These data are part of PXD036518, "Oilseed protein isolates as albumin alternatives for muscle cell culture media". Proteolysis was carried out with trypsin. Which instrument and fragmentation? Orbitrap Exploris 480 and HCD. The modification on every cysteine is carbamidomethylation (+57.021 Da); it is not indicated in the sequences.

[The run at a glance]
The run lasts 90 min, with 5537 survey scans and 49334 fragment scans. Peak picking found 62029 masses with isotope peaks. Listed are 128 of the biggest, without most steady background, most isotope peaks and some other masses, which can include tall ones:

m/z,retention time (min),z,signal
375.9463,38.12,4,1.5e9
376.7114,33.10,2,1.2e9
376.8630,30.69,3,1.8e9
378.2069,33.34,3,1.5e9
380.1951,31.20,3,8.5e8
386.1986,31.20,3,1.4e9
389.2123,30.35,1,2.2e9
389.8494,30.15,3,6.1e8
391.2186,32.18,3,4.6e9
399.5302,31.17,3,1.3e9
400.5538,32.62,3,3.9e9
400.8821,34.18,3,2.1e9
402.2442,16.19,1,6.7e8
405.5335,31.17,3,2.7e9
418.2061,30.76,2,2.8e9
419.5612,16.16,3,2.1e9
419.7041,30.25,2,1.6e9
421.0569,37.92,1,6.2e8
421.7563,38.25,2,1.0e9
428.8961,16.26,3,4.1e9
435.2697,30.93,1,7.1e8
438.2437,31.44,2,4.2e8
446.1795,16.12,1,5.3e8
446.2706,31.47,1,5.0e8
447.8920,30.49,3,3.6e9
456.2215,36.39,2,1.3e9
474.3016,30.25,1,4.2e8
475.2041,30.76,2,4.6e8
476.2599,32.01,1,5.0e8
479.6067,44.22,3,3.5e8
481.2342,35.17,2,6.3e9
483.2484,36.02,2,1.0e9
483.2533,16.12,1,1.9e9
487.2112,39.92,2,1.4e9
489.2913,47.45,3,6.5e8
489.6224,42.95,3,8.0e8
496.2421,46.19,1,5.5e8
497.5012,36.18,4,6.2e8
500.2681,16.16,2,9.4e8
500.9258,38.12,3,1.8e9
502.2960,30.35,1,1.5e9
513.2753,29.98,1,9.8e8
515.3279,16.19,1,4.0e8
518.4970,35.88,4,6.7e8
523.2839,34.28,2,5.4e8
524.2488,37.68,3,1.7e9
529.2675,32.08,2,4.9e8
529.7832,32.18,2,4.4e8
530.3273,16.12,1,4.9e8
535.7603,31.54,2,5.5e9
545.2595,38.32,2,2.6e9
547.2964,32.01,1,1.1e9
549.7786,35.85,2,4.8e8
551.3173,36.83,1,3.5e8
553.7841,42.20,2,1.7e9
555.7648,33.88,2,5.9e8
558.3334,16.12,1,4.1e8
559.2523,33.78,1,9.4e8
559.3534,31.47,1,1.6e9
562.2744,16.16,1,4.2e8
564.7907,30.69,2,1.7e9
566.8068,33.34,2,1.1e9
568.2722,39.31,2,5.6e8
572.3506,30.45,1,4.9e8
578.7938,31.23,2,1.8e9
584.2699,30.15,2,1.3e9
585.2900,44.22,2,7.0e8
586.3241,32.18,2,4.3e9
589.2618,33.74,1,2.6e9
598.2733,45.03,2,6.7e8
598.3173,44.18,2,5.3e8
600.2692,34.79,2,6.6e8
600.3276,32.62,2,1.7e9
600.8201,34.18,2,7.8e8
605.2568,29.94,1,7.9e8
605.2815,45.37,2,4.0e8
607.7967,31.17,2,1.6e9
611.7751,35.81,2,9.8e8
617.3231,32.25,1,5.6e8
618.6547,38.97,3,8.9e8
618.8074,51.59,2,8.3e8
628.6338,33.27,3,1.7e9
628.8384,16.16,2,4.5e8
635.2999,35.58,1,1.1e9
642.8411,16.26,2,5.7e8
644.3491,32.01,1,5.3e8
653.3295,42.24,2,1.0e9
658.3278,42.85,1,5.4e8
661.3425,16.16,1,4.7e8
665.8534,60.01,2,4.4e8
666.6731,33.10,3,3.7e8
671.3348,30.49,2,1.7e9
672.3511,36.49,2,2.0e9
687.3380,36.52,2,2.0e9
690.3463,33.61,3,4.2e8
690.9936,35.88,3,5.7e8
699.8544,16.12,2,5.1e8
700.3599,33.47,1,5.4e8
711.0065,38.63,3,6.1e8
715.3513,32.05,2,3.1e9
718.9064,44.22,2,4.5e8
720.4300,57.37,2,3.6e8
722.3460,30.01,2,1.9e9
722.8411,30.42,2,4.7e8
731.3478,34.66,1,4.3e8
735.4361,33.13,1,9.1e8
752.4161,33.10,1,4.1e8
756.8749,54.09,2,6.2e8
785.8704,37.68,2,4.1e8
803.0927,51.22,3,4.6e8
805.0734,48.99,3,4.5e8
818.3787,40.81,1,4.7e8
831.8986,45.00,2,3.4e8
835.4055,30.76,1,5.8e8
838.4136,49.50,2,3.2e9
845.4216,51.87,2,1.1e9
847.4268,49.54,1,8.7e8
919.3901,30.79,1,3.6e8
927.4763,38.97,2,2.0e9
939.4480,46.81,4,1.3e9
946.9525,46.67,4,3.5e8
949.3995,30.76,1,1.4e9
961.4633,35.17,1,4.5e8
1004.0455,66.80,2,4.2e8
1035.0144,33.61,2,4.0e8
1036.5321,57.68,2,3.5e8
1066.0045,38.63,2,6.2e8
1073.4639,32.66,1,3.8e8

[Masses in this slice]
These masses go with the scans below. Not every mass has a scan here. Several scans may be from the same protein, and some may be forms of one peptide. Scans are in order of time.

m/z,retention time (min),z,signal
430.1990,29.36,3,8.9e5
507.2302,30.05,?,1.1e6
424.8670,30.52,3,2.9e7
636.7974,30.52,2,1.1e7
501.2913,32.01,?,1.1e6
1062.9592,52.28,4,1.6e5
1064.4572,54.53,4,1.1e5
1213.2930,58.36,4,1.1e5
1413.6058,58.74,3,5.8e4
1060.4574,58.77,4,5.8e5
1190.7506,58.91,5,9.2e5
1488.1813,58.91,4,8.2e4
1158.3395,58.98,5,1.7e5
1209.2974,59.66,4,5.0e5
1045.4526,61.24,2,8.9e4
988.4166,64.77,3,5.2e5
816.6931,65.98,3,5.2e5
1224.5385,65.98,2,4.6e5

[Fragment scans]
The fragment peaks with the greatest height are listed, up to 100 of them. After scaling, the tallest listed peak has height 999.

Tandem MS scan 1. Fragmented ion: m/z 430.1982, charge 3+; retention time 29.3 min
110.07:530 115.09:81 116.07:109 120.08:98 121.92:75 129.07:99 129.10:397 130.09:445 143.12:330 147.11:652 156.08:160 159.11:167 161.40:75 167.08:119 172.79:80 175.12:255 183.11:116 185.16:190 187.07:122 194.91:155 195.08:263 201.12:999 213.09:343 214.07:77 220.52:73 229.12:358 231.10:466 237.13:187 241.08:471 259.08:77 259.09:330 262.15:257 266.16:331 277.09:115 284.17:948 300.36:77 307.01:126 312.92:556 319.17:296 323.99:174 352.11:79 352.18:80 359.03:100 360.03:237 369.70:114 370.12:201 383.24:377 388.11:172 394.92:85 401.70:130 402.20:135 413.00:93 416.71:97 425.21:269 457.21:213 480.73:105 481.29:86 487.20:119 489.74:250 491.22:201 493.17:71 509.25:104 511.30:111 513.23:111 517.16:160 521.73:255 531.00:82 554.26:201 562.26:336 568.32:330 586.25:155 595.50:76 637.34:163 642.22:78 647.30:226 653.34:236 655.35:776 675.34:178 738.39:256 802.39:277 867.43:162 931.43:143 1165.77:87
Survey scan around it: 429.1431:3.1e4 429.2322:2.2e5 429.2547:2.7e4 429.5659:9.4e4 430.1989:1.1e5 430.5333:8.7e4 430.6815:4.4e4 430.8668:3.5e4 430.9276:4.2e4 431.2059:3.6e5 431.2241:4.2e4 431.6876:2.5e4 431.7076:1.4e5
Ion assignments:
* 147.11 = y1+
* 284.17 = y2+
* 383.24 = y3+
* 511.30 = y4+
* 568.32 = y5+
* 655.35 = y6+
* 802.39 = y7+
* 401.70 = y7++
* 931.43 = y8+
* 229.12 = b2+
* 487.20 = b4+
* 129.10 = y1-H2O+
* 130.09 = y1-NH3+
* 266.16 = y2-H2O+
* 637.34 = y6-H2O+
* 319.17 = y6-H2O++
* 738.39 = y7-CH4SO+
* 369.70 = y7-CH4SO++
* 867.43 = y8-CH4SO+
* 457.21 = y8-H2O++
* 521.73 = y9-H2O++
* 586.25 = y10-H2O++
* 201.12 = a2+
* 110.07 = immonium H
Suggested sequence: VEEEM(ox)SGQVHK (confidence 99%)
Source protein: hypothetical protein (BnaA01g24560D, A0A078H9R3)

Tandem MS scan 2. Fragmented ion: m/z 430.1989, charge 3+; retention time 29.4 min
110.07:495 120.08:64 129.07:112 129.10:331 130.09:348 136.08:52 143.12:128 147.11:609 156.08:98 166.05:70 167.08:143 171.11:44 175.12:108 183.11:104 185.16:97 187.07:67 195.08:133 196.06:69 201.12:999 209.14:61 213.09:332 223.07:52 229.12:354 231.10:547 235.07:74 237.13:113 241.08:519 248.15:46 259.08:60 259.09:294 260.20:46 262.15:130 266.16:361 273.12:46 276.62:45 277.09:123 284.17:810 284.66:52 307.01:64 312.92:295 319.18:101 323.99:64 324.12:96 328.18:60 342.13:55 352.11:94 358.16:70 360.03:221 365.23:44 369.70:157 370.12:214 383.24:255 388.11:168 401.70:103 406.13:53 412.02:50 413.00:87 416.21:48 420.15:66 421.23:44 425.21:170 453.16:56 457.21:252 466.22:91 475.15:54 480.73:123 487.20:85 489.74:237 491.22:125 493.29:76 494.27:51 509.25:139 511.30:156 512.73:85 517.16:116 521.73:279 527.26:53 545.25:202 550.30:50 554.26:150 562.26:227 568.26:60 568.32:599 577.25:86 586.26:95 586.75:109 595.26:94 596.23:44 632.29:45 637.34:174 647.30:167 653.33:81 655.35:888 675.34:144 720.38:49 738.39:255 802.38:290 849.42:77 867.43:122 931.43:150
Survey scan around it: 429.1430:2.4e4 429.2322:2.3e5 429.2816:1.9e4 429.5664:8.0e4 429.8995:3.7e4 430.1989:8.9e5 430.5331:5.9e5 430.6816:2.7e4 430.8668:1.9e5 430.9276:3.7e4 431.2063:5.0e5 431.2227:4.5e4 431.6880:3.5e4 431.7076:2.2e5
Same precursor as scan 1 and at about the same time. Shared peaks include scan 1's y2+, y3+, y4+, y5+, y6+, y7+, y7++ and y8+.
Ion assignments:
* 147.11 = y1+
* 284.17 = y2+
* 383.24 = y3+
* 511.30 = y4+
* 568.32 = y5+
* 284.66 = y5++
* 655.35 = y6+
* 328.18 = y6++
* 802.38 = y7+
* 401.70 = y7++
* 931.43 = y8+
* 466.22 = y8++
* 595.26 = y10++
* 229.12 = b2+
* 358.16 = b3+
* 487.20 = b4+
* 129.10 = y1-H2O+
* 130.09 = y1-NH3+
* 266.16 = y2-H2O+
* 365.23 = y3-H2O+
* 493.29 = y4-H2O+
* 494.27 = y4-NH3+
* 637.34 = y6-H2O+
* 319.18 = y6-H2O++
* 738.39 = y7-CH4SO+
* 369.70 = y7-CH4SO++
* 867.43 = y8-CH4SO+
* 457.21 = y8-H2O++
* 521.73 = y9-H2O++
* 586.26 = y10-H2O++
* 201.12 = a2+
* 209.14 = int(VH-CO)
* 231.10 = int(EE-CO)
* 235.07 = int(M(ox)S)
* 237.13 = int(VH)
* 241.08 = int(EE-H2O)
* 259.08 = int(EM(ox)-H2O)
* 259.09 = int(EE)
* 273.12 = int(SGQ)
* 277.09 = int(EM(ox))
* 406.13 = int(EEM(ox))
* 420.15 = int(M(ox)SGQ)
* 110.07 = immonium H
* 586.75 = y10-H2O++ isotope
Suggested sequence: VEEEM(ox)SGQVHK (confidence 99%)
Source protein: hypothetical protein (BnaA01g24560D, A0A078H9R3)

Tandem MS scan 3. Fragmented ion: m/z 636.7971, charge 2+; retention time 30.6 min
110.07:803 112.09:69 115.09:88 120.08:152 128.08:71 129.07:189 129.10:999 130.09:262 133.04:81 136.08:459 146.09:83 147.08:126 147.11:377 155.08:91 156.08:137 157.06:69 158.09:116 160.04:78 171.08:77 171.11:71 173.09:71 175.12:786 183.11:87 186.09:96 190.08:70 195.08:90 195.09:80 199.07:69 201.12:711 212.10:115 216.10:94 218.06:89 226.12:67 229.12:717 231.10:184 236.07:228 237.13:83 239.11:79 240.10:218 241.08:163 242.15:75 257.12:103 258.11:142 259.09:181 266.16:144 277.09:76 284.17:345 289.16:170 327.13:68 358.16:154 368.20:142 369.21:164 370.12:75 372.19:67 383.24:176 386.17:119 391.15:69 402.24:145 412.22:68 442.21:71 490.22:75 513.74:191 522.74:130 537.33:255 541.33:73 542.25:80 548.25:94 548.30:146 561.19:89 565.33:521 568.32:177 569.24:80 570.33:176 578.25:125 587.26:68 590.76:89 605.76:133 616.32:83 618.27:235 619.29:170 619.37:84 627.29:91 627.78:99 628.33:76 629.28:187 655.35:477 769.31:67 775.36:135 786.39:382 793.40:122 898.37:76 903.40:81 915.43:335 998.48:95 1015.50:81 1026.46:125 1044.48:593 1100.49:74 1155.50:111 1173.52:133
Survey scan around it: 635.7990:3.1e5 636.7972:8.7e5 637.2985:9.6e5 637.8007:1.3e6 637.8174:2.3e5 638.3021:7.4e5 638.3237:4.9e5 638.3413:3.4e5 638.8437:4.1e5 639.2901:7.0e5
Against scan 1, the neutral mass is about 15.99 Da lighter. Recurring here: scan 1's b2+, y1+, y2+, y3+, y5+ and y6+. Moved by the same mass: that scan's y7+ to 786.39, y8+ to 915.43.
Ion assignments:
* 147.11 = y1+
* 284.17 = y2+
* 383.24 = y3+
* 568.32 = y5+
* 655.35 = y6+
* 786.39 = y7+
* 915.43 = y8+
* 1044.48 = y9+
* 522.74 = y9++
* 1173.52 = y10+
* 587.26 = y10++
* 229.12 = b2+
* 358.16 = b3+
* 129.10 = y1-H2O+
* 130.09 = y1-NH3+
* 266.16 = y2-H2O+
* 1026.46 = y9-H2O+
* 513.74 = y9-H2O++
* 1155.50 = y10-H2O+
* 578.25 = y10-H2O++
* 201.12 = a2+
* 372.19 = int(SGQV)
* 110.07 = immonium H
Suggested sequence: VEEEMSGQVHK (confidence 99%)
Source protein: hypothetical protein (BnaA01g24560D, A0A078H9R3)

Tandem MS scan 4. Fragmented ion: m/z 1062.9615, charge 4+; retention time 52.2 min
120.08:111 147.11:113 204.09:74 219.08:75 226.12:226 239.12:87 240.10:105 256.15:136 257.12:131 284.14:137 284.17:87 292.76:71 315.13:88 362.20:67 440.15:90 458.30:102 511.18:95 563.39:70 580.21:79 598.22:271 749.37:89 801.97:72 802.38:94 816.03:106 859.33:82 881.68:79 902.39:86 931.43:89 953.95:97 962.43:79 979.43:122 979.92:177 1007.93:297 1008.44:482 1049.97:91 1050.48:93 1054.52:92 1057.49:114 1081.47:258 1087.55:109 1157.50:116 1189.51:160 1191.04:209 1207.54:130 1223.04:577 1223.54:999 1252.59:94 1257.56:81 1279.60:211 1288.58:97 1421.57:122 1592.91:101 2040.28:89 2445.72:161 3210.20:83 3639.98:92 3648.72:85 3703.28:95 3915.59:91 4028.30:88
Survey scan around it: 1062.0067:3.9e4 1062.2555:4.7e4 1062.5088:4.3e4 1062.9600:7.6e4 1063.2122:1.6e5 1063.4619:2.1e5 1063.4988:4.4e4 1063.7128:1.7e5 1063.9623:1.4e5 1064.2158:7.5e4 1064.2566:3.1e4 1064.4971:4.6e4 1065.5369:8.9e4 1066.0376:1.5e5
Relative to scan 2, the neutral mass is about 2960.24 Da heavier. The peaks in common include scan 2's y1+, y2+, y7+ and y8+.
Ion assignments:
* 147.11 = y1+
* 284.17 = y2+
* 802.38 = y7+
* 931.43 = y8+
* 1189.51 = y10+
* 1288.58 = y11+
* 902.39 = y15++
* 979.43 = y17++
* 1007.93 = y18++
* 1081.47 = y19++
* 1223.04 = y21++
* 440.15 = b3+
* 511.18 = b4+
* 598.22 = b5+
* 1191.04 = y21-CH4SO++
* 580.21 = b5-H2O+
* 315.13 = int(QGE)
* 120.08 = immonium F
* 979.92 = y17++ isotope
* 1008.44 = y18++ isotope
* 1223.54 = y21++ isotope
Suggested sequence: YEM(ox)ASPYTFQGEQQQPWFGPGQEEEVEEEM(ox)SGQVHK (confidence 90%)
Source protein: hypothetical protein (BnaA01g24560D, A0A078H9R3)

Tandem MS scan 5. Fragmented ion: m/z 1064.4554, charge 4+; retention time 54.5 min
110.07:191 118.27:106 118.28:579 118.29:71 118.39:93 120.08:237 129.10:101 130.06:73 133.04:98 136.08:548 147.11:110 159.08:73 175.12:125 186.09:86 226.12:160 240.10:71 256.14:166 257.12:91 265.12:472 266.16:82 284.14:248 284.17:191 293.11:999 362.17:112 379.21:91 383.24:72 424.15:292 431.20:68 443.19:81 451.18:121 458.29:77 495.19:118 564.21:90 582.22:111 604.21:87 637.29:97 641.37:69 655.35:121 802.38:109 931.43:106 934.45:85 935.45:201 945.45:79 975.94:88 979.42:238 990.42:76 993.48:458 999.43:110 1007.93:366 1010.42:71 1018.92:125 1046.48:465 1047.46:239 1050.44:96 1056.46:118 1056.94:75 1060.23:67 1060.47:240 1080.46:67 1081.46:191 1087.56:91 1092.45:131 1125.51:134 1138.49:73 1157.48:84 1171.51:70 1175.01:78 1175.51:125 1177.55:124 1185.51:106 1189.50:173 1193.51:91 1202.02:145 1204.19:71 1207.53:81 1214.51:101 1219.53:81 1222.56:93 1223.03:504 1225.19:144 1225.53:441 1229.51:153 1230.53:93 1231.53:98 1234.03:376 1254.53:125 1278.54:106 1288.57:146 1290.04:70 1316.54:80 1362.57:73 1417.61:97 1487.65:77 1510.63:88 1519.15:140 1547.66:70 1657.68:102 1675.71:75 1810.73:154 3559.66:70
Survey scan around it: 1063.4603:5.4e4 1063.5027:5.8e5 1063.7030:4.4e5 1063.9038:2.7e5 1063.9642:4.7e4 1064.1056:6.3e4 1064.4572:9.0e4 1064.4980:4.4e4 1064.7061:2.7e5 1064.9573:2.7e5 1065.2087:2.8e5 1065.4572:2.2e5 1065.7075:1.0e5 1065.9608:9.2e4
Against scan 4, this peptide measures about 5.98 Da heavier. Shared peaks include scan 4's y7+, y8+, y10+, y11+, y17++, y18++, y19++ and y21++.
Ion assignments:
* 147.11 = y1+
* 284.17 = y2+
* 383.24 = y3+
* 655.35 = y6+
* 802.38 = y7+
* 931.43 = y8+
* 1060.47 = y9+
* 1189.50 = y10+
* 1288.57 = y11+
* 1417.61 = y12+
* 1675.71 = y14+
* 979.42 = y17++
* 1007.93 = y18++
* 1081.46 = y19++
* 1223.03 = y21++
* 1519.15 = y26++
* 1138.49 = y29+++
* 1225.19 = y31+++
* 293.11 = b2+
* 424.15 = b3+
* 495.19 = b4+
* 582.22 = b5+
* 1810.73 = b15+
* 129.10 = y1-H2O+
* 266.16 = y2-H2O+
* 1125.51 = y10-CH4SO+
* 1171.51 = y10-H2O+
* 1657.68 = y14-H2O+
* 975.94 = y18-CH4SO++
* 999.43 = y18-NH3++
* 1214.51 = y21-NH3++
* 1278.54 = y22-NH3++
* 1510.63 = y26-NH3++
* 564.21 = b5-H2O+
* 265.12 = a2+
* 159.08 = int(AS)
* 186.09 = int(QG)
* 226.12 = int(QP)
* 256.14 = int(PW-CO)
* 257.12 = int(QQ)
* 284.14 = int(PW)
* 362.17 = int(PYT)
* 637.29 = int(PYTFQ)
* 110.07 = immonium H
* 120.08 = immonium F
* 136.08 = immonium Y
* 1225.53 = y31+++ isotope
Suggested sequence: YEMASPYTFQGEQQQPWFGPGQEEEVEEEM(ox)SGQVHK + a sodium ion in place of a proton (+21.982 Da) (site open) (confidence 90%)
Source protein: hypothetical protein (BnaA01g24560D, A0A078H9R3)

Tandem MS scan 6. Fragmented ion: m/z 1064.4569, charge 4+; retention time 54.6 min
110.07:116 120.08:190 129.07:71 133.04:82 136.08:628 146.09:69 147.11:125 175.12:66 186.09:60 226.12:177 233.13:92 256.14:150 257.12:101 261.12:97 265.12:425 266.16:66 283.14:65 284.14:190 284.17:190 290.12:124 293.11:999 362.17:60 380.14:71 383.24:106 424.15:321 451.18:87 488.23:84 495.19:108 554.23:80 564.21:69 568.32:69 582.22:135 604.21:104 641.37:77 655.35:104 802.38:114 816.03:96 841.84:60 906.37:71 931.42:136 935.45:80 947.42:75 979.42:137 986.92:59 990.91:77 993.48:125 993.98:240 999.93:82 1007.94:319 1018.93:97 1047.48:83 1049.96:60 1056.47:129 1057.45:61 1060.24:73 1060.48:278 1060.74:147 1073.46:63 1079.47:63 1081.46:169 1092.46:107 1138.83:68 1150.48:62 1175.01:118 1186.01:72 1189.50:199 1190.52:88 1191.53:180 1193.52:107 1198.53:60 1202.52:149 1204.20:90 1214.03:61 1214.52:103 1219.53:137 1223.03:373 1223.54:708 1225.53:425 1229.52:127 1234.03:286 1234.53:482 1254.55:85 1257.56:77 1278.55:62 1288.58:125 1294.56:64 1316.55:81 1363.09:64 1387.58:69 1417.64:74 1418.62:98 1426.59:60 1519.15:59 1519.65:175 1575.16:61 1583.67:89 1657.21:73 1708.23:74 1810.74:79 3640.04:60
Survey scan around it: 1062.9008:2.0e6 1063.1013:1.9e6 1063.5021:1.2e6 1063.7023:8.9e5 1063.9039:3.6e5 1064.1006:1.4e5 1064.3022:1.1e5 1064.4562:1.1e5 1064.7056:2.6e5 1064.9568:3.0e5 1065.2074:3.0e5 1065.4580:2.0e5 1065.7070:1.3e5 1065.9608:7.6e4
Same precursor as scan 5 and at about the same time. The peaks in common include scan 5's y9+, y11+, y12+, y17++, y18++, y19++, y21++ and y26++.
Ion assignments:
* 147.11 = y1+
* 284.17 = y2+
* 383.24 = y3+
* 568.32 = y5+
* 655.35 = y6+
* 802.38 = y7+
* 931.42 = y8+
* 1060.48 = y9+
* 1288.58 = y11+
* 1417.64 = y12+
* 979.42 = y17++
* 1007.94 = y18++
* 1081.46 = y19++
* 1223.03 = y21++
* 1519.15 = y26++
* 293.11 = b2+
* 424.15 = b3+
* 495.19 = b4+
* 582.22 = b5+
* 1810.74 = b15+
* 266.16 = y2-H2O+
* 947.42 = y17-CH4SO++
* 1214.03 = y21-H2O++
* 1214.52 = y21-NH3++
* 1278.55 = y22-NH3++
* 564.21 = b5-H2O+
* 265.12 = a2+
* 554.23 = a5+
* 186.09 = int(QG)
* 226.12 = int(QP)
* 233.13 = int(PY-CO)
* 256.14 = int(PW-CO)
* 257.12 = int(QQ)
* 261.12 = int(PY)
* 283.14 = int(PGQ)
* 284.14 = int(PW)
* 290.12 = int(MAS)
* 362.17 = int(PYT)
* 488.23 = int(PWFG)
* 110.07 = immonium H
* 120.08 = immonium F
* 136.08 = immonium Y
* 1223.54 = y21++ isotope
* 1519.65 = y26++ isotope
Suggested sequence: YEMASPYTFQGEQQQPWFGPGQEEEVEEEM(ox)SGQVHK, carrying a sodium ion in place of a proton (+21.982 Da) at an undetermined site (confidence 90%)
Source protein: hypothetical protein (BnaA01g24560D, A0A078H9R3)

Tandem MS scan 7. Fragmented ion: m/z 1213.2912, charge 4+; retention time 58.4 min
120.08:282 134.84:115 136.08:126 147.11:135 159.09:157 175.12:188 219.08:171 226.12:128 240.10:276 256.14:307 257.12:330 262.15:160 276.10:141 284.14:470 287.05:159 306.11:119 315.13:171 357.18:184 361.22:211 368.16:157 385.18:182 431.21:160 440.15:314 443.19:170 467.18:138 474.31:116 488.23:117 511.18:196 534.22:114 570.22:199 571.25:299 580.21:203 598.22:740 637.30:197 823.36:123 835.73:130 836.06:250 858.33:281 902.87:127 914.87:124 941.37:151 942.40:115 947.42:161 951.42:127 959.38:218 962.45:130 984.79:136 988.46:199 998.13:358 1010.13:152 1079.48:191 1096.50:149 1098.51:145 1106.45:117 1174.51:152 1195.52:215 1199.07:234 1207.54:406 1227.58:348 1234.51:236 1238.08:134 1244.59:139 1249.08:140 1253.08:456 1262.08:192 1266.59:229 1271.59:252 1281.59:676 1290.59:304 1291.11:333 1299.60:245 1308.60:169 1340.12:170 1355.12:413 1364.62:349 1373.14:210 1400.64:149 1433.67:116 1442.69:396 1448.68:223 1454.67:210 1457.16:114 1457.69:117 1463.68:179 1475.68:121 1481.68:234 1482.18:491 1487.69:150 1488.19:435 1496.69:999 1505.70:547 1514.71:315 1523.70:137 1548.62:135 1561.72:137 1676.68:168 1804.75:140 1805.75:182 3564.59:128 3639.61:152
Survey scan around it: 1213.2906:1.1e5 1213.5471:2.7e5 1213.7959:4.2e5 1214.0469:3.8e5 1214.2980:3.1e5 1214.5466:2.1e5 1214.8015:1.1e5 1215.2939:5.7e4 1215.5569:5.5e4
Ion assignments: nothing assigned
Suggested sequence: unknown

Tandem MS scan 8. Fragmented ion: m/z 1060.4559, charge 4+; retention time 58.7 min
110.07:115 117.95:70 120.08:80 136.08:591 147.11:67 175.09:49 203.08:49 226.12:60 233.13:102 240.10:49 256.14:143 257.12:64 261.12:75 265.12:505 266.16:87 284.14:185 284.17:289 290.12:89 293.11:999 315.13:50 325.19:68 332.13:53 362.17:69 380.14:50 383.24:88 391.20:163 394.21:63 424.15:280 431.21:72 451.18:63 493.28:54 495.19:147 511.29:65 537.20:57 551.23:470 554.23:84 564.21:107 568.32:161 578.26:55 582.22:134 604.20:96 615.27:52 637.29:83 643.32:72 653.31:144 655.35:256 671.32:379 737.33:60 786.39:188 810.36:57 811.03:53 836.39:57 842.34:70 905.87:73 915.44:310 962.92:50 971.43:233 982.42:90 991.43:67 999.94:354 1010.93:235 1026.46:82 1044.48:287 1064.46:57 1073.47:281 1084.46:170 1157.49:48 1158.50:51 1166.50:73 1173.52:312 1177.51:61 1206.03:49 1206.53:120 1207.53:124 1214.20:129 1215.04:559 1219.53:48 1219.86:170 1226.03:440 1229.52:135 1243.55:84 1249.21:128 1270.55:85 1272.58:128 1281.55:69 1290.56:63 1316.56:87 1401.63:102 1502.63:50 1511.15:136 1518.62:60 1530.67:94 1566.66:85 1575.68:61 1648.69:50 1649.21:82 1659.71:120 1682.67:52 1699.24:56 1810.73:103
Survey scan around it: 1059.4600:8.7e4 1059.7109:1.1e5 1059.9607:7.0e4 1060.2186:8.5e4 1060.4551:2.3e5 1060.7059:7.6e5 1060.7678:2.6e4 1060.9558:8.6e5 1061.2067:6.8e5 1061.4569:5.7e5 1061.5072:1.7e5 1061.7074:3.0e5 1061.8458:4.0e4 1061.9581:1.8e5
Compared with scan 5, this peptide measures about 16.00 Da lighter. Shared peaks include that scan's b3+, b4+, b5+, b15+, y1+, y2+, y3+ and y6+. Shifted by that mass: scan 5's y7+ to 786.39, y8+ to 915.44, y9+ to 1044.48, y10+ to 1173.52, y11+ to 1272.58.
Ion assignments:
* 147.11 = y1+
* 284.17 = y2+
* 383.24 = y3+
* 568.32 = y5+
* 655.35 = y6+
* 786.39 = y7+
* 915.44 = y8+
* 1044.48 = y9+
* 1173.52 = y10+
* 1272.58 = y11+
* 1401.63 = y12+
* 1530.67 = y13+
* 1659.71 = y14+
* 971.43 = y17++
* 999.94 = y18++
* 1073.47 = y19++
* 1166.50 = y20++
* 1215.04 = y21++
* 810.36 = y21+++
* 1511.15 = y26++
* 1699.24 = y29++
* 1219.86 = y31+++
* 293.11 = b2+
* 424.15 = b3+
* 495.19 = b4+
* 582.22 = b5+
* 842.34 = b7+
* 1682.67 = b14+
* 1810.73 = b15+
* 266.16 = y2-H2O+
* 1026.46 = y9-H2O+
* 578.26 = y10-H2O++
* 991.43 = y18-NH3++
* 1064.46 = y19-H2O++
* 1206.03 = y21-H2O++
* 1206.53 = y21-NH3++
* 1270.55 = y22-NH3++
* 1502.63 = y26-NH3++
* 1566.66 = y27-NH3++
* 564.21 = b5-H2O+
* 265.12 = a2+
* 554.23 = a5+
* 175.09 = int(MA-CO)
* 203.08 = int(MA)
* 226.12 = int(QP)
* 233.13 = int(PY-CO)
* 256.14 = int(PW-CO)
* 257.12 = int(QQ)
* 261.12 = int(PY)
* 284.14 = int(PW)
* 290.12 = int(MAS)
* 315.13 = int(GQE)
* 332.13 = int(EMA)
* 362.17 = int(PYT)
* 431.21 = int(PWF)
* 110.07 = immonium H
* 120.08 = immonium F
* 136.08 = immonium Y
Suggested sequence: YEMASPYTFQGEQQQPWFGPGQEEEVEEEMSGQVHK plus a sodium ion in place of a proton (+21.982 Da), site not determined (confidence 90%)
Source protein: hypothetical protein (BnaA01g24560D, A0A078H9R3)

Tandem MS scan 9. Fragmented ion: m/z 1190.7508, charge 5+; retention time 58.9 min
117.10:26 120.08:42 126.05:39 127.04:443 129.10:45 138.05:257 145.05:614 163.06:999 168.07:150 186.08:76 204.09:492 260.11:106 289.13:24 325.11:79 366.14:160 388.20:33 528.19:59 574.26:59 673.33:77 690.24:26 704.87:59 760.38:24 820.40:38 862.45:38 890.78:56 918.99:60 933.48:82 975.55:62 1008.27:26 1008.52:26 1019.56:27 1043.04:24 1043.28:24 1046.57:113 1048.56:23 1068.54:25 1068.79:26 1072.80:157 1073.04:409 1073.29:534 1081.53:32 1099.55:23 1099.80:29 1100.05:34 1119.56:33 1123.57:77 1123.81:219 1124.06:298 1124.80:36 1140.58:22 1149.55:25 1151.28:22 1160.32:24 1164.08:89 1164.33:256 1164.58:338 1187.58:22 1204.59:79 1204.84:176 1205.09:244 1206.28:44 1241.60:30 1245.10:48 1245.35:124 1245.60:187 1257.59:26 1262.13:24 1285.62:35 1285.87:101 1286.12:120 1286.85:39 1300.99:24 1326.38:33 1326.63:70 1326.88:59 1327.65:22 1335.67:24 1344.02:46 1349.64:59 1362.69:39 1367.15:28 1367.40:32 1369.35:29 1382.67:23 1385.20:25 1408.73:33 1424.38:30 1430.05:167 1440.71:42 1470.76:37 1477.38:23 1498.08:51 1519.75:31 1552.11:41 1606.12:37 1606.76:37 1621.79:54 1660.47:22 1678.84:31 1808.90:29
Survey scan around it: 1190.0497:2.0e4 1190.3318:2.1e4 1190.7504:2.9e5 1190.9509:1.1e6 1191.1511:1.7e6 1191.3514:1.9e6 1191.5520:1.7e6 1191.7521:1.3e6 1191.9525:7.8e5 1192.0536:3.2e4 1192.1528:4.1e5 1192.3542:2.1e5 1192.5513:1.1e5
Ion assignments:
* 260.11 = b2+
* 388.20 = b3+
* 574.26 = b5+
* 673.33 = b6+
* 820.40 = b7+
* 933.48 = b8+
* 1046.57 = b9+
* 1408.73 = b13+
* 704.87 = b13++
* 862.45 = b16++
* 918.99 = b17++
* 1140.58 = b21++
* 1262.13 = b23++
* 1335.67 = b24++
* 890.78 = b24+++
* 1385.20 = b25++
* 138.05 = HexNAc fragment
* 168.07 = HexNAc-2H2O
* 186.08 = HexNAc-H2O
* 204.09 = HexNAc
* 366.14 = HexHexNAc
* 528.19 = Hex2HexNAc
* 1072.80 = Y1++++
* 1123.57 = Y2++++
* 1164.08 = Y3++++
* 1204.59 = Y4++++
* 1245.10 = Y5++++
* 1430.05 = Y1+++
* 120.08 = immonium F
* 1073.04 = Y1++++ isotope
* 1073.29 = Y1++++ 2nd isotope
* 1123.81 = Y2++++ isotope
* 1124.06 = Y2++++ 2nd isotope
* 1164.33 = Y3++++ isotope
* 1164.58 = Y3++++ 2nd isotope
* 1204.84 = Y4++++ isotope
* 1205.09 = Y4++++ 2nd isotope
* 1245.35 = Y5++++ isotope
* 1245.60 = Y5++++ 2nd isotope
Suggested sequence: VCKGEVFILPAGHPFAILSQDENFVAVGFGIHASN(HexNAc2Hex9)STR (confidence 90%)
Source protein: hypothetical protein (BnaA01g24560D, A0A078H9R3)

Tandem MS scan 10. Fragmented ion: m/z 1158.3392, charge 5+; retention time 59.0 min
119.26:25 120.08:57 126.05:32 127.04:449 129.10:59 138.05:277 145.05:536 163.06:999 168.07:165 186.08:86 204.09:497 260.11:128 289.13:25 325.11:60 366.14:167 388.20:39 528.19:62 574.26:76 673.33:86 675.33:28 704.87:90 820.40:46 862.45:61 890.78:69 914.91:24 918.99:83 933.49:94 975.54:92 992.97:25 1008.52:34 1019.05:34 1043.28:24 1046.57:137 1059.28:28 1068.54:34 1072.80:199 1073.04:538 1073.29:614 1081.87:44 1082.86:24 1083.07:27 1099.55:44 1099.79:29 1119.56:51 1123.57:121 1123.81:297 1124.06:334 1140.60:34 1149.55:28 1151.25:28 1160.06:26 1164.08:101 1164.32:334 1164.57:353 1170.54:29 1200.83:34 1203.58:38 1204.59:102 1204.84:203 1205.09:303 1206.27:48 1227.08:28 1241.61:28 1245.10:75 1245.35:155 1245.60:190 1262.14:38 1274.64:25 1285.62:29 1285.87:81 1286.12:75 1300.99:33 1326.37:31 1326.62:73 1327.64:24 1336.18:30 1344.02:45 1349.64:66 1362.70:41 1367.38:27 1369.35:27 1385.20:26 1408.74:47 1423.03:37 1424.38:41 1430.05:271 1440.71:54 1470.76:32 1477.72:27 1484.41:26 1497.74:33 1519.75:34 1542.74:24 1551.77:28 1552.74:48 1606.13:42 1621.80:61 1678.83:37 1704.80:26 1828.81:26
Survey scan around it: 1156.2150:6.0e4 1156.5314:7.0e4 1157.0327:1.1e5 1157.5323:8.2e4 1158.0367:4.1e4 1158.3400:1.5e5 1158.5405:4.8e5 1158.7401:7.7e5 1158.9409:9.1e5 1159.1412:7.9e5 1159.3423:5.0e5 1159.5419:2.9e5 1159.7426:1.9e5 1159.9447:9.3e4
Ion assignments:
* 260.11 = b2+
* 388.20 = b3+
* 574.26 = b5+
* 673.33 = b6+
* 820.40 = b7+
* 933.49 = b8+
* 1046.57 = b9+
* 1408.74 = b13+
* 704.87 = b13++
* 862.45 = b16++
* 918.99 = b17++
* 975.54 = b18++
* 1019.05 = b19++
* 1083.07 = b20++
* 1140.60 = b21++
* 1262.14 = b23++
* 890.78 = b24+++
* 1385.20 = b25++
* 138.05 = HexNAc fragment
* 168.07 = HexNAc-2H2O
* 186.08 = HexNAc-H2O
* 204.09 = HexNAc
* 366.14 = HexHexNAc
* 528.19 = Hex2HexNAc
* 1072.80 = Y1++++
* 1123.57 = Y2++++
* 1164.08 = Y3++++
* 1204.59 = Y4++++
* 1245.10 = Y5++++
* 1430.05 = Y1+++
* 1497.74 = Y2+++
* 1551.77 = Y3+++
* 120.08 = immonium F
* 1073.04 = Y1++++ isotope
* 1073.29 = Y1++++ 2nd isotope
* 1123.81 = Y2++++ isotope
* 1124.06 = Y2++++ 2nd isotope
* 1164.32 = Y3++++ isotope
* 1164.57 = Y3++++ 2nd isotope
* 1204.84 = Y4++++ isotope
* 1205.09 = Y4++++ 2nd isotope
* 1245.35 = Y5++++ isotope
* 1245.60 = Y5++++ 2nd isotope
Suggested sequence: VCKGEVFILPAGHPFAILSQDENFVAVGFGIHASN(HexNAc2Hex8)STR (confidence 90%)
Source protein: hypothetical protein (BnaA01g24560D, A0A078H9R3)

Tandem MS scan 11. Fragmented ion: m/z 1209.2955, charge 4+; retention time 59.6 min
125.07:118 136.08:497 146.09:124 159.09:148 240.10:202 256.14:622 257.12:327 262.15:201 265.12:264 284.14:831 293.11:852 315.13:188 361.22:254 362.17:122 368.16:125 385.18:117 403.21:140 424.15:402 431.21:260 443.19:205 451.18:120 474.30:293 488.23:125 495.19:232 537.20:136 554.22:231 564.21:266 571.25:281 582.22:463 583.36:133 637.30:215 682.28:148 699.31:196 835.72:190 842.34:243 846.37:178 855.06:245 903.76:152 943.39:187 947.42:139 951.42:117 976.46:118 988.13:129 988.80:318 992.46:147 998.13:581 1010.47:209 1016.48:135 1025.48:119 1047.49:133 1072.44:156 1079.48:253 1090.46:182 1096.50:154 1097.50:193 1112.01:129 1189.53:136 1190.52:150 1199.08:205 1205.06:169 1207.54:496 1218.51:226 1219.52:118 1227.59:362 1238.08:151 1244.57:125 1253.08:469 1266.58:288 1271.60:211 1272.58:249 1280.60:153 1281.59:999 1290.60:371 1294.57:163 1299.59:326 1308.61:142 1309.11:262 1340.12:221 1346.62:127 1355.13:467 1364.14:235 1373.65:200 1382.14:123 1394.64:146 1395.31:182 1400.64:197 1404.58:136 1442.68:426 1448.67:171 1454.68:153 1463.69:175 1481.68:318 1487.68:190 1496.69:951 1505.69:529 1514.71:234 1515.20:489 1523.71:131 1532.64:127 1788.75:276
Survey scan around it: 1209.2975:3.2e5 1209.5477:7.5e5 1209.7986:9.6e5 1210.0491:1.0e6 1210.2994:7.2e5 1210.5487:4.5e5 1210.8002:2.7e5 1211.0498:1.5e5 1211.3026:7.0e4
Ion assignments: nothing assigned
Suggested sequence: no peptide assigned

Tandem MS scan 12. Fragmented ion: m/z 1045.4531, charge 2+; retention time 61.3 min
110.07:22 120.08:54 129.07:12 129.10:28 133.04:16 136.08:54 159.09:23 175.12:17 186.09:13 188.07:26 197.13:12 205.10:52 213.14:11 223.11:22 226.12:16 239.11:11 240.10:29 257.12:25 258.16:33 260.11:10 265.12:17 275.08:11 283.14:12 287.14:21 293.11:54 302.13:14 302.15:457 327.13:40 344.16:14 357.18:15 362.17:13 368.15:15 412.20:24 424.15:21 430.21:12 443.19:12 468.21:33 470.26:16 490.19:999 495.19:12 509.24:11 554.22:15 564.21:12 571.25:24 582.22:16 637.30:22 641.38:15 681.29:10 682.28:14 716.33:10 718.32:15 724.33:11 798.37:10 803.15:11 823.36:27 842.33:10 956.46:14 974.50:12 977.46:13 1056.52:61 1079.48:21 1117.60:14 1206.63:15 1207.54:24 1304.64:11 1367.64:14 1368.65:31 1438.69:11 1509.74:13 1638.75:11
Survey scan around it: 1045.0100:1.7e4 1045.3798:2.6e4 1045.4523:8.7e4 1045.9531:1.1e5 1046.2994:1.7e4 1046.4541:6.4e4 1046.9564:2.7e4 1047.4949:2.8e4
Relative to scan 8, this peptide measures about 2148.90 Da lighter. Recurring here: that scan's b2+, b3+, b4+, b5+ and b7+.
Ion assignments:
* 205.10 = y1+
* 302.15 = y2+
* 430.21 = y3+
* 293.11 = b2+
* 424.15 = b3+
* 495.19 = b4+
* 582.22 = b5+
* 842.33 = b7+
* 412.20 = y3-H2O+
* 564.21 = b5-H2O+
* 265.12 = a2+
* 554.22 = a5+
* 344.16 = int(PYT-H2O)
* 362.17 = int(PYT)
* 443.19 = int(QGEQ)
* 509.24 = int(PYTF)
* 637.30 = int(PYTFQ)
* 120.08 = immonium F
* 136.08 = immonium Y
* 159.09 = immonium W
Suggested sequence: YEMASPYTFQGEQQQPW (confidence 99%)
Source protein: hypothetical protein (BnaA01g24560D, A0A078H9R3)

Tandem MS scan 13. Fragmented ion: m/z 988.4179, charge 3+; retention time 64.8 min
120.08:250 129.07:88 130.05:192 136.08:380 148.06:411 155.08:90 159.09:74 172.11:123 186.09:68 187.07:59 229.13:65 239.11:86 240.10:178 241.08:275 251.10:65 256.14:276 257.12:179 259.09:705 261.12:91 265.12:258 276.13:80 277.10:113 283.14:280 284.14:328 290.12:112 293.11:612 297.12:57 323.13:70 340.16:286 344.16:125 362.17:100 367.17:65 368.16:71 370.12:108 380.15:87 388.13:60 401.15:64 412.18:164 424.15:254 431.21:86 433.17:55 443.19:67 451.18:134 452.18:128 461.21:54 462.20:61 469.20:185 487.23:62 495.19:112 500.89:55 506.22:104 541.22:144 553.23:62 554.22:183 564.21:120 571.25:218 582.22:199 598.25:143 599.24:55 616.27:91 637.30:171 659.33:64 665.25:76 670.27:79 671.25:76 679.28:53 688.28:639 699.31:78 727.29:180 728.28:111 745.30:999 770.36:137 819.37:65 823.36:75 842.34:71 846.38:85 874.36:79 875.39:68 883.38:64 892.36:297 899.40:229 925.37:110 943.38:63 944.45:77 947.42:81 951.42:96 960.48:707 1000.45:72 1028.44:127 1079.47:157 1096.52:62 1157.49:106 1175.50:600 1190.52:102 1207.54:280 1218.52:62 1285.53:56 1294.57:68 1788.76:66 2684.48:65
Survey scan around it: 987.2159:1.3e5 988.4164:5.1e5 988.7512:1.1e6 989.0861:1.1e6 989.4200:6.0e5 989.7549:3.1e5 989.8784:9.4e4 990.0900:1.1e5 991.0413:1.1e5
Against scan 12, this peptide measures about 873.34 Da heavier. Recurring here: that scan's b2+, b3+, b4+, b5+ and b7+. Moved by the same mass: that scan's y2+ to 1175.50 (y10+ here).
Ion assignments:
* 148.06 = y1+
* 277.10 = y2+
* 688.28 = y6+
* 745.30 = y7+
* 892.36 = y8+
* 1175.50 = y10+
* 293.11 = b2+
* 424.15 = b3+
* 495.19 = b4+
* 582.22 = b5+
* 679.28 = b6+
* 842.34 = b7+
* 943.38 = b8+
* 1218.52 = b10+
* 1788.76 = b15+
* 130.05 = y1-H2O+
* 259.09 = y2-H2O+
* 388.13 = y3-H2O+
* 671.25 = y6-NH3+
* 727.29 = y7-H2O+
* 728.28 = y7-NH3+
* 874.36 = y8-H2O+
* 1157.49 = y10-H2O+
* 564.21 = b5-H2O+
* 925.37 = b8-H2O+
* 265.12 = a2+
* 554.22 = a5+
* 1190.52 = a10+
* 155.08 = int(GP)
* 186.09 = int(QG)
* 187.07 = int(GE)
* 229.13 = int(QQ-CO)
* 256.14 = int(PW-CO)
* 257.12 = int(QQ)
* 261.12 = int(PY)
* 276.13 = int(FQ)
* 283.14 = int(PGQ)
* 284.14 = int(PW)
* 290.12 = int(MAS)
* 340.16 = int(GPGQ)
* 344.16 = int(PYT-H2O)
* 362.17 = int(PYT)
* 412.18 = int(YTF)
* 431.21 = int(PWF)
* 443.19 = int(QGEQ)
* 462.20 = int(FQGE)
* 541.22 = int(PGQEE)
* 637.30 = int(PYTFQ)
* 120.08 = immonium F
* 136.08 = immonium Y
* 159.09 = immonium W
Suggested sequence: YEMASPYTFQGEQQQPWFGPGQEEE (confidence 99%)
Source protein: hypothetical protein (BnaA01g24560D, A0A078H9R3)

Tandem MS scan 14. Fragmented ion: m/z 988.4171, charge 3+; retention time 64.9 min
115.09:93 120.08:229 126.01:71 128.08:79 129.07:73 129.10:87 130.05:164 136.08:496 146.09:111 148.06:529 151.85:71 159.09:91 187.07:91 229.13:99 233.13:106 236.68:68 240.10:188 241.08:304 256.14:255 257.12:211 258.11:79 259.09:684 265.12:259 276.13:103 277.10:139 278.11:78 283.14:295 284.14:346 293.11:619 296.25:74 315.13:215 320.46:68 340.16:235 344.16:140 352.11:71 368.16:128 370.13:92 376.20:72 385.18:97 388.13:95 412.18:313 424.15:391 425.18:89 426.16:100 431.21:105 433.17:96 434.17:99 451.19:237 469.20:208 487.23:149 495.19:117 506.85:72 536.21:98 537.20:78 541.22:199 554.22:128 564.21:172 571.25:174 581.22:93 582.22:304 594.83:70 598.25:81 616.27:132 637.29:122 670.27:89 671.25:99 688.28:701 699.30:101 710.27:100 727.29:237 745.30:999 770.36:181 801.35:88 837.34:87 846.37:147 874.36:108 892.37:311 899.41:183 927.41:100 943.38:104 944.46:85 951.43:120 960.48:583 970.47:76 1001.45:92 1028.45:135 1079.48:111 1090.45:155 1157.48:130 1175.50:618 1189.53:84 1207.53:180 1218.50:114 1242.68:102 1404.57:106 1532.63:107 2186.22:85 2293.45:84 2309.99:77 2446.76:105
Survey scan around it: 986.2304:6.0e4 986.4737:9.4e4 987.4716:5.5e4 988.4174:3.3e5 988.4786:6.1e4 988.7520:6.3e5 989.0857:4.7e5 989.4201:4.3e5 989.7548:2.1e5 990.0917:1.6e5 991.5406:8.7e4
The same precursor as scan 13 and at about the same time. Recurring here: that scan's b8+, b10+, y1+, y2+, y6+, y7+, y8+ and y10+.
Ion assignments:
* 148.06 = y1+
* 277.10 = y2+
* 688.28 = y6+
* 745.30 = y7+
* 892.37 = y8+
* 1175.50 = y10+
* 293.11 = b2+
* 424.15 = b3+
* 495.19 = b4+
* 582.22 = b5+
* 943.38 = b8+
* 1090.45 = b9+
* 1218.50 = b10+
* 1404.57 = b12+
* 1532.63 = b13+
* 130.05 = y1-H2O+
* 259.09 = y2-H2O+
* 388.13 = y3-H2O+
* 670.27 = y6-H2O+
* 671.25 = y6-NH3+
* 727.29 = y7-H2O+
* 874.36 = y8-H2O+
* 1157.48 = y10-H2O+
* 564.21 = b5-H2O+
* 265.12 = a2+
* 554.22 = a5+
* 187.07 = int(GE)
* 229.13 = int(QQ-CO)
* 240.10 = int(EQ-H2O)
* 256.14 = int(PW-CO)
* 257.12 = int(QQ)
* 258.11 = int(EQ)
* 276.13 = int(FQ)
* 283.14 = int(PGQ)
* 284.14 = int(PW)
* 315.13 = int(QGE)
* 340.16 = int(GPGQ)
* 385.18 = int(QQQ)
* 412.18 = int(YTF)
* 431.21 = int(PWF)
* 541.22 = int(PGQEE)
* 637.29 = int(PYTFQ)
* 120.08 = immonium F
* 136.08 = immonium Y
* 159.09 = immonium W
Suggested sequence: YEMASPYTFQGEQQQPWFGPGQEEE (confidence 99%)
Source protein: hypothetical protein (BnaA01g24560D, A0A078H9R3)

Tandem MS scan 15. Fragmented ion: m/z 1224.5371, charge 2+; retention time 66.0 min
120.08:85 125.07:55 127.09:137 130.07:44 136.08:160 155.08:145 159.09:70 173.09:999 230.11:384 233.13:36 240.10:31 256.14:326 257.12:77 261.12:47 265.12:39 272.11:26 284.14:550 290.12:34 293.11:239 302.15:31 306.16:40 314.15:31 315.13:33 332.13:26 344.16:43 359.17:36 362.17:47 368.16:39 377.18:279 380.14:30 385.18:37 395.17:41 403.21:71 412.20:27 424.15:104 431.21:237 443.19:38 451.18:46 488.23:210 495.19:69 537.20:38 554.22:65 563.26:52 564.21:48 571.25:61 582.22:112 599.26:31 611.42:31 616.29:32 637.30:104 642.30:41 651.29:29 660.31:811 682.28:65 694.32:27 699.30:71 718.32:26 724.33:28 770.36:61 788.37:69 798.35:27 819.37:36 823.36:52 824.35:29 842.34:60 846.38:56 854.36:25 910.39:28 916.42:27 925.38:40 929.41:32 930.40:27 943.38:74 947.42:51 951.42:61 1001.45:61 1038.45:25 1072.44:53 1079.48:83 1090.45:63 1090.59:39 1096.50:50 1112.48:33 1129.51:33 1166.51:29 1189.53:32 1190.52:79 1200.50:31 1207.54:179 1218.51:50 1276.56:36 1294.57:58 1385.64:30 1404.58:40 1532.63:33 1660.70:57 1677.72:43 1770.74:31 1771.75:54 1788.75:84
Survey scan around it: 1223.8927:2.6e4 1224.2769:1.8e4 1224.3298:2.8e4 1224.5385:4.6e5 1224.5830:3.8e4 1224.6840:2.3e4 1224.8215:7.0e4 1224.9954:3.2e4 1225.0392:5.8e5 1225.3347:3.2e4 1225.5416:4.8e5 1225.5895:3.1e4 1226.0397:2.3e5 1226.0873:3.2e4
Against scan 12, this peptide measures about 358.17 Da heavier. The peaks in common include scan 12's b2+, b3+, b4+, b5+ and b7+. Shifted by that mass: scan 12's y1+ to 563.26 (y5+ here), y2+ to 660.31 (y6+ here), y3+ to 788.37 (y7+ here).
Ion assignments:
* 173.09 = y2+
* 230.11 = y3+
* 377.18 = y4+
* 563.26 = y5+
* 660.31 = y6+
* 788.37 = y7+
* 916.42 = y8+
* 293.11 = b2+
* 424.15 = b3+
* 495.19 = b4+
* 582.22 = b5+
* 842.34 = b7+
* 943.38 = b8+
* 1090.45 = b9+
* 1218.51 = b10+
* 1404.58 = b12+
* 1532.63 = b13+
* 1660.70 = b14+
* 1788.75 = b15+
* 155.08 = y2-H2O+
* 359.17 = y4-H2O+
* 564.21 = b5-H2O+
* 925.38 = b8-H2O+
* 1072.44 = b9-H2O+
* 1200.50 = b10-H2O+
* 1770.74 = b15-H2O+
* 265.12 = a2+
* 554.22 = a5+
* 1190.52 = a10+
* 233.13 = int(PY-CO)
* 256.14 = int(PW-CO)
* 257.12 = int(QQ)
* 261.12 = int(PY)
* 272.11 = int(MAS-H2O)
* 284.14 = int(PW)
* 290.12 = int(MAS)
* 302.15 = int(FGP)
* 315.13 = int(QGE)
* 332.13 = int(EMA)
* 344.16 = int(PYT-H2O)
* 362.17 = int(PYT)
* 385.18 = int(QQQ)
* 412.20 = int(QPW)
* 431.21 = int(PWF)
* 443.19 = int(QGEQ)
* 488.23 = int(PWFG)
* 637.30 = int(PYTFQ)
* 694.32 = int(PYTFQG)
* 120.08 = immonium F
* 136.08 = immonium Y
* 159.09 = immonium W
* 1771.75 = b15-H2O+ isotope
Suggested sequence: YEMASPYTFQGEQQQPWFGPG (confidence 99%)
Source protein: hypothetical protein (BnaA01g24560D, A0A078H9R3)

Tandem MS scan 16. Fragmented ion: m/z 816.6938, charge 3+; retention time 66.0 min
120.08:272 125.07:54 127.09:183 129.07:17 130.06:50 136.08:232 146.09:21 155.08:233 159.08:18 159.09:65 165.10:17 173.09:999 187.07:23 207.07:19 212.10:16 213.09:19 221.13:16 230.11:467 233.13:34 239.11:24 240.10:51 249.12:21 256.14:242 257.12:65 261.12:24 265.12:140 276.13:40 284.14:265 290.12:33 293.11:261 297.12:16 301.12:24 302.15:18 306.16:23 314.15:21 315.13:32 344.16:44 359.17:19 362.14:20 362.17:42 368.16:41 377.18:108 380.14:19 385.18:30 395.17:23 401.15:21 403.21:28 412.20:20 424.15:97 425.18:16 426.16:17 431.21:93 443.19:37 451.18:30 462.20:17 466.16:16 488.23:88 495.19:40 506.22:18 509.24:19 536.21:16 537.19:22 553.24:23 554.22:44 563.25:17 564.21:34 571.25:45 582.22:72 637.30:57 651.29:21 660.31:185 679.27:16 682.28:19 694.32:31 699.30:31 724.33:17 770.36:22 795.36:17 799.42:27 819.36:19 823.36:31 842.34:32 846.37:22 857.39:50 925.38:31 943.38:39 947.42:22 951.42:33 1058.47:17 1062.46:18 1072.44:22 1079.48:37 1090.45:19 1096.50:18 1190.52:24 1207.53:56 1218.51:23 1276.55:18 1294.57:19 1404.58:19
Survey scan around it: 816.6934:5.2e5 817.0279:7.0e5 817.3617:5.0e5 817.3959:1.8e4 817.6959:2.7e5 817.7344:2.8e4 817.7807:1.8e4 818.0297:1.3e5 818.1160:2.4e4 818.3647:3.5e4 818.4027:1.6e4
The same neutral mass as scan 15, at another charge and at about the same time. The peaks in common include that scan's b8+, b9+, b10+, b12+, y2+, y3+, y4+ and y6+.
Ion assignments:
* 173.09 = y2+
* 230.11 = y3+
* 377.18 = y4+
* 660.31 = y6+
* 293.11 = b2+
* 424.15 = b3+
* 495.19 = b4+
* 582.22 = b5+
* 679.27 = b6+
* 842.34 = b7+
* 943.38 = b8+
* 1090.45 = b9+
* 1218.51 = b10+
* 1404.58 = b12+
* 155.08 = y2-H2O+
* 212.10 = y3-H2O+
* 359.17 = y4-H2O+
* 564.21 = b5-H2O+
* 925.38 = b8-H2O+
* 1072.44 = b9-H2O+
* 265.12 = a2+
* 1062.46 = a9+
* 1190.52 = a10+
* 159.08 = int(AS)
* 187.07 = int(GE)
* 221.13 = int(TF-CO)
* 233.13 = int(PY-CO)
* 249.12 = int(TF)
* 256.14 = int(PW-CO)
* 257.12 = int(QQ)
* 261.12 = int(PY)
* 276.13 = int(FQ)
* 284.14 = int(PW)
* 290.12 = int(MAS)
* 297.12 = int(QGE-H2O)
* 302.15 = int(FGP)
* 315.13 = int(QGE)
* 344.16 = int(PYT-H2O)
* 362.17 = int(PYT)
* 385.18 = int(QQQ)
* 412.20 = int(QPW)
* 431.21 = int(PWF)
* 443.19 = int(QGEQ)
* 462.20 = int(FQGE)
* 488.23 = int(PWFG)
* 509.24 = int(PYTF)
* 637.30 = int(PYTFQ)
* 120.08 = immonium F
* 136.08 = immonium Y
* 159.09 = immonium W
Suggested sequence: YEMASPYTFQGEQQQPWFGPG (confidence 99%)
Source protein: hypothetical protein (BnaA01g24560D, A0A078H9R3)

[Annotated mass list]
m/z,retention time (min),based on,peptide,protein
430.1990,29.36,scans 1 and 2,VEEEM(ox)SGQVHK,hypothetical protein (A0A078H9R3)
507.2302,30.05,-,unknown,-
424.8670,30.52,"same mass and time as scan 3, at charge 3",VEEEMSGQVHK,hypothetical protein (A0A078H9R3)
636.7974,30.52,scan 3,VEEEMSGQVHK,hypothetical protein (A0A078H9R3)
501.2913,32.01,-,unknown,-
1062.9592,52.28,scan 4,YEM(ox)ASPYTFQGEQQQPWFGPGQEEEVEEEM(ox)SGQVHK,hypothetical protein (A0A078H9R3)
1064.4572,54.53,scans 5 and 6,"YEMASPYTFQGEQQQPWFGPGQEEEVEEEM(ox)SGQVHK and a sodium ion in place of a proton (+21.982 Da), position not fixed by the fragments",hypothetical protein (A0A078H9R3)
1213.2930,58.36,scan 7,unknown,-
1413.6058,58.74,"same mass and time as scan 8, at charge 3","YEMASPYTFQGEQQQPWFGPGQEEEVEEEMSGQVHK plus a sodium ion in place of a proton (+21.982 Da), site not determined",hypothetical protein (A0A078H9R3)
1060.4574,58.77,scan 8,YEMASPYTFQGEQQQPWFGPGQEEEVEEEMSGQVHK with a sodium ion in place of a proton (+21.982 Da) (unlocalised),hypothetical protein (A0A078H9R3)
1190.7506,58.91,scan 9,VCKGEVFILPAGHPFAILSQDENFVAVGFGIHASN(HexNAc2Hex9)STR,hypothetical protein (A0A078H9R3)
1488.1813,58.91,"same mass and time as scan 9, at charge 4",VCKGEVFILPAGHPFAILSQDENFVAVGFGIHASN(HexNAc2Hex9)STR,hypothetical protein (A0A078H9R3)
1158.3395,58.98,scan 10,VCKGEVFILPAGHPFAILSQDENFVAVGFGIHASN(HexNAc2Hex8)STR,hypothetical protein (A0A078H9R3)
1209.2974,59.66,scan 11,unknown,-
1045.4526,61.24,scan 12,YEMASPYTFQGEQQQPW,hypothetical protein (A0A078H9R3)
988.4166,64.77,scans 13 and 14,YEMASPYTFQGEQQQPWFGPGQEEE,hypothetical protein (A0A078H9R3)
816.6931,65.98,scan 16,YEMASPYTFQGEQQQPWFGPG,hypothetical protein (A0A078H9R3)
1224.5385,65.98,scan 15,YEMASPYTFQGEQQQPWFGPG,hypothetical protein (A0A078H9R3)

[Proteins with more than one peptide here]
- Scans 1, 2, 3, 4, 5, 6, 8, 9, 10, 12, 13, 14, 15 and 16: 6 peptides of hypothetical protein (BnaA01g24560D, A0A078H9R3). These scans cover residues 342-377 and 382-419 of its 486 residues.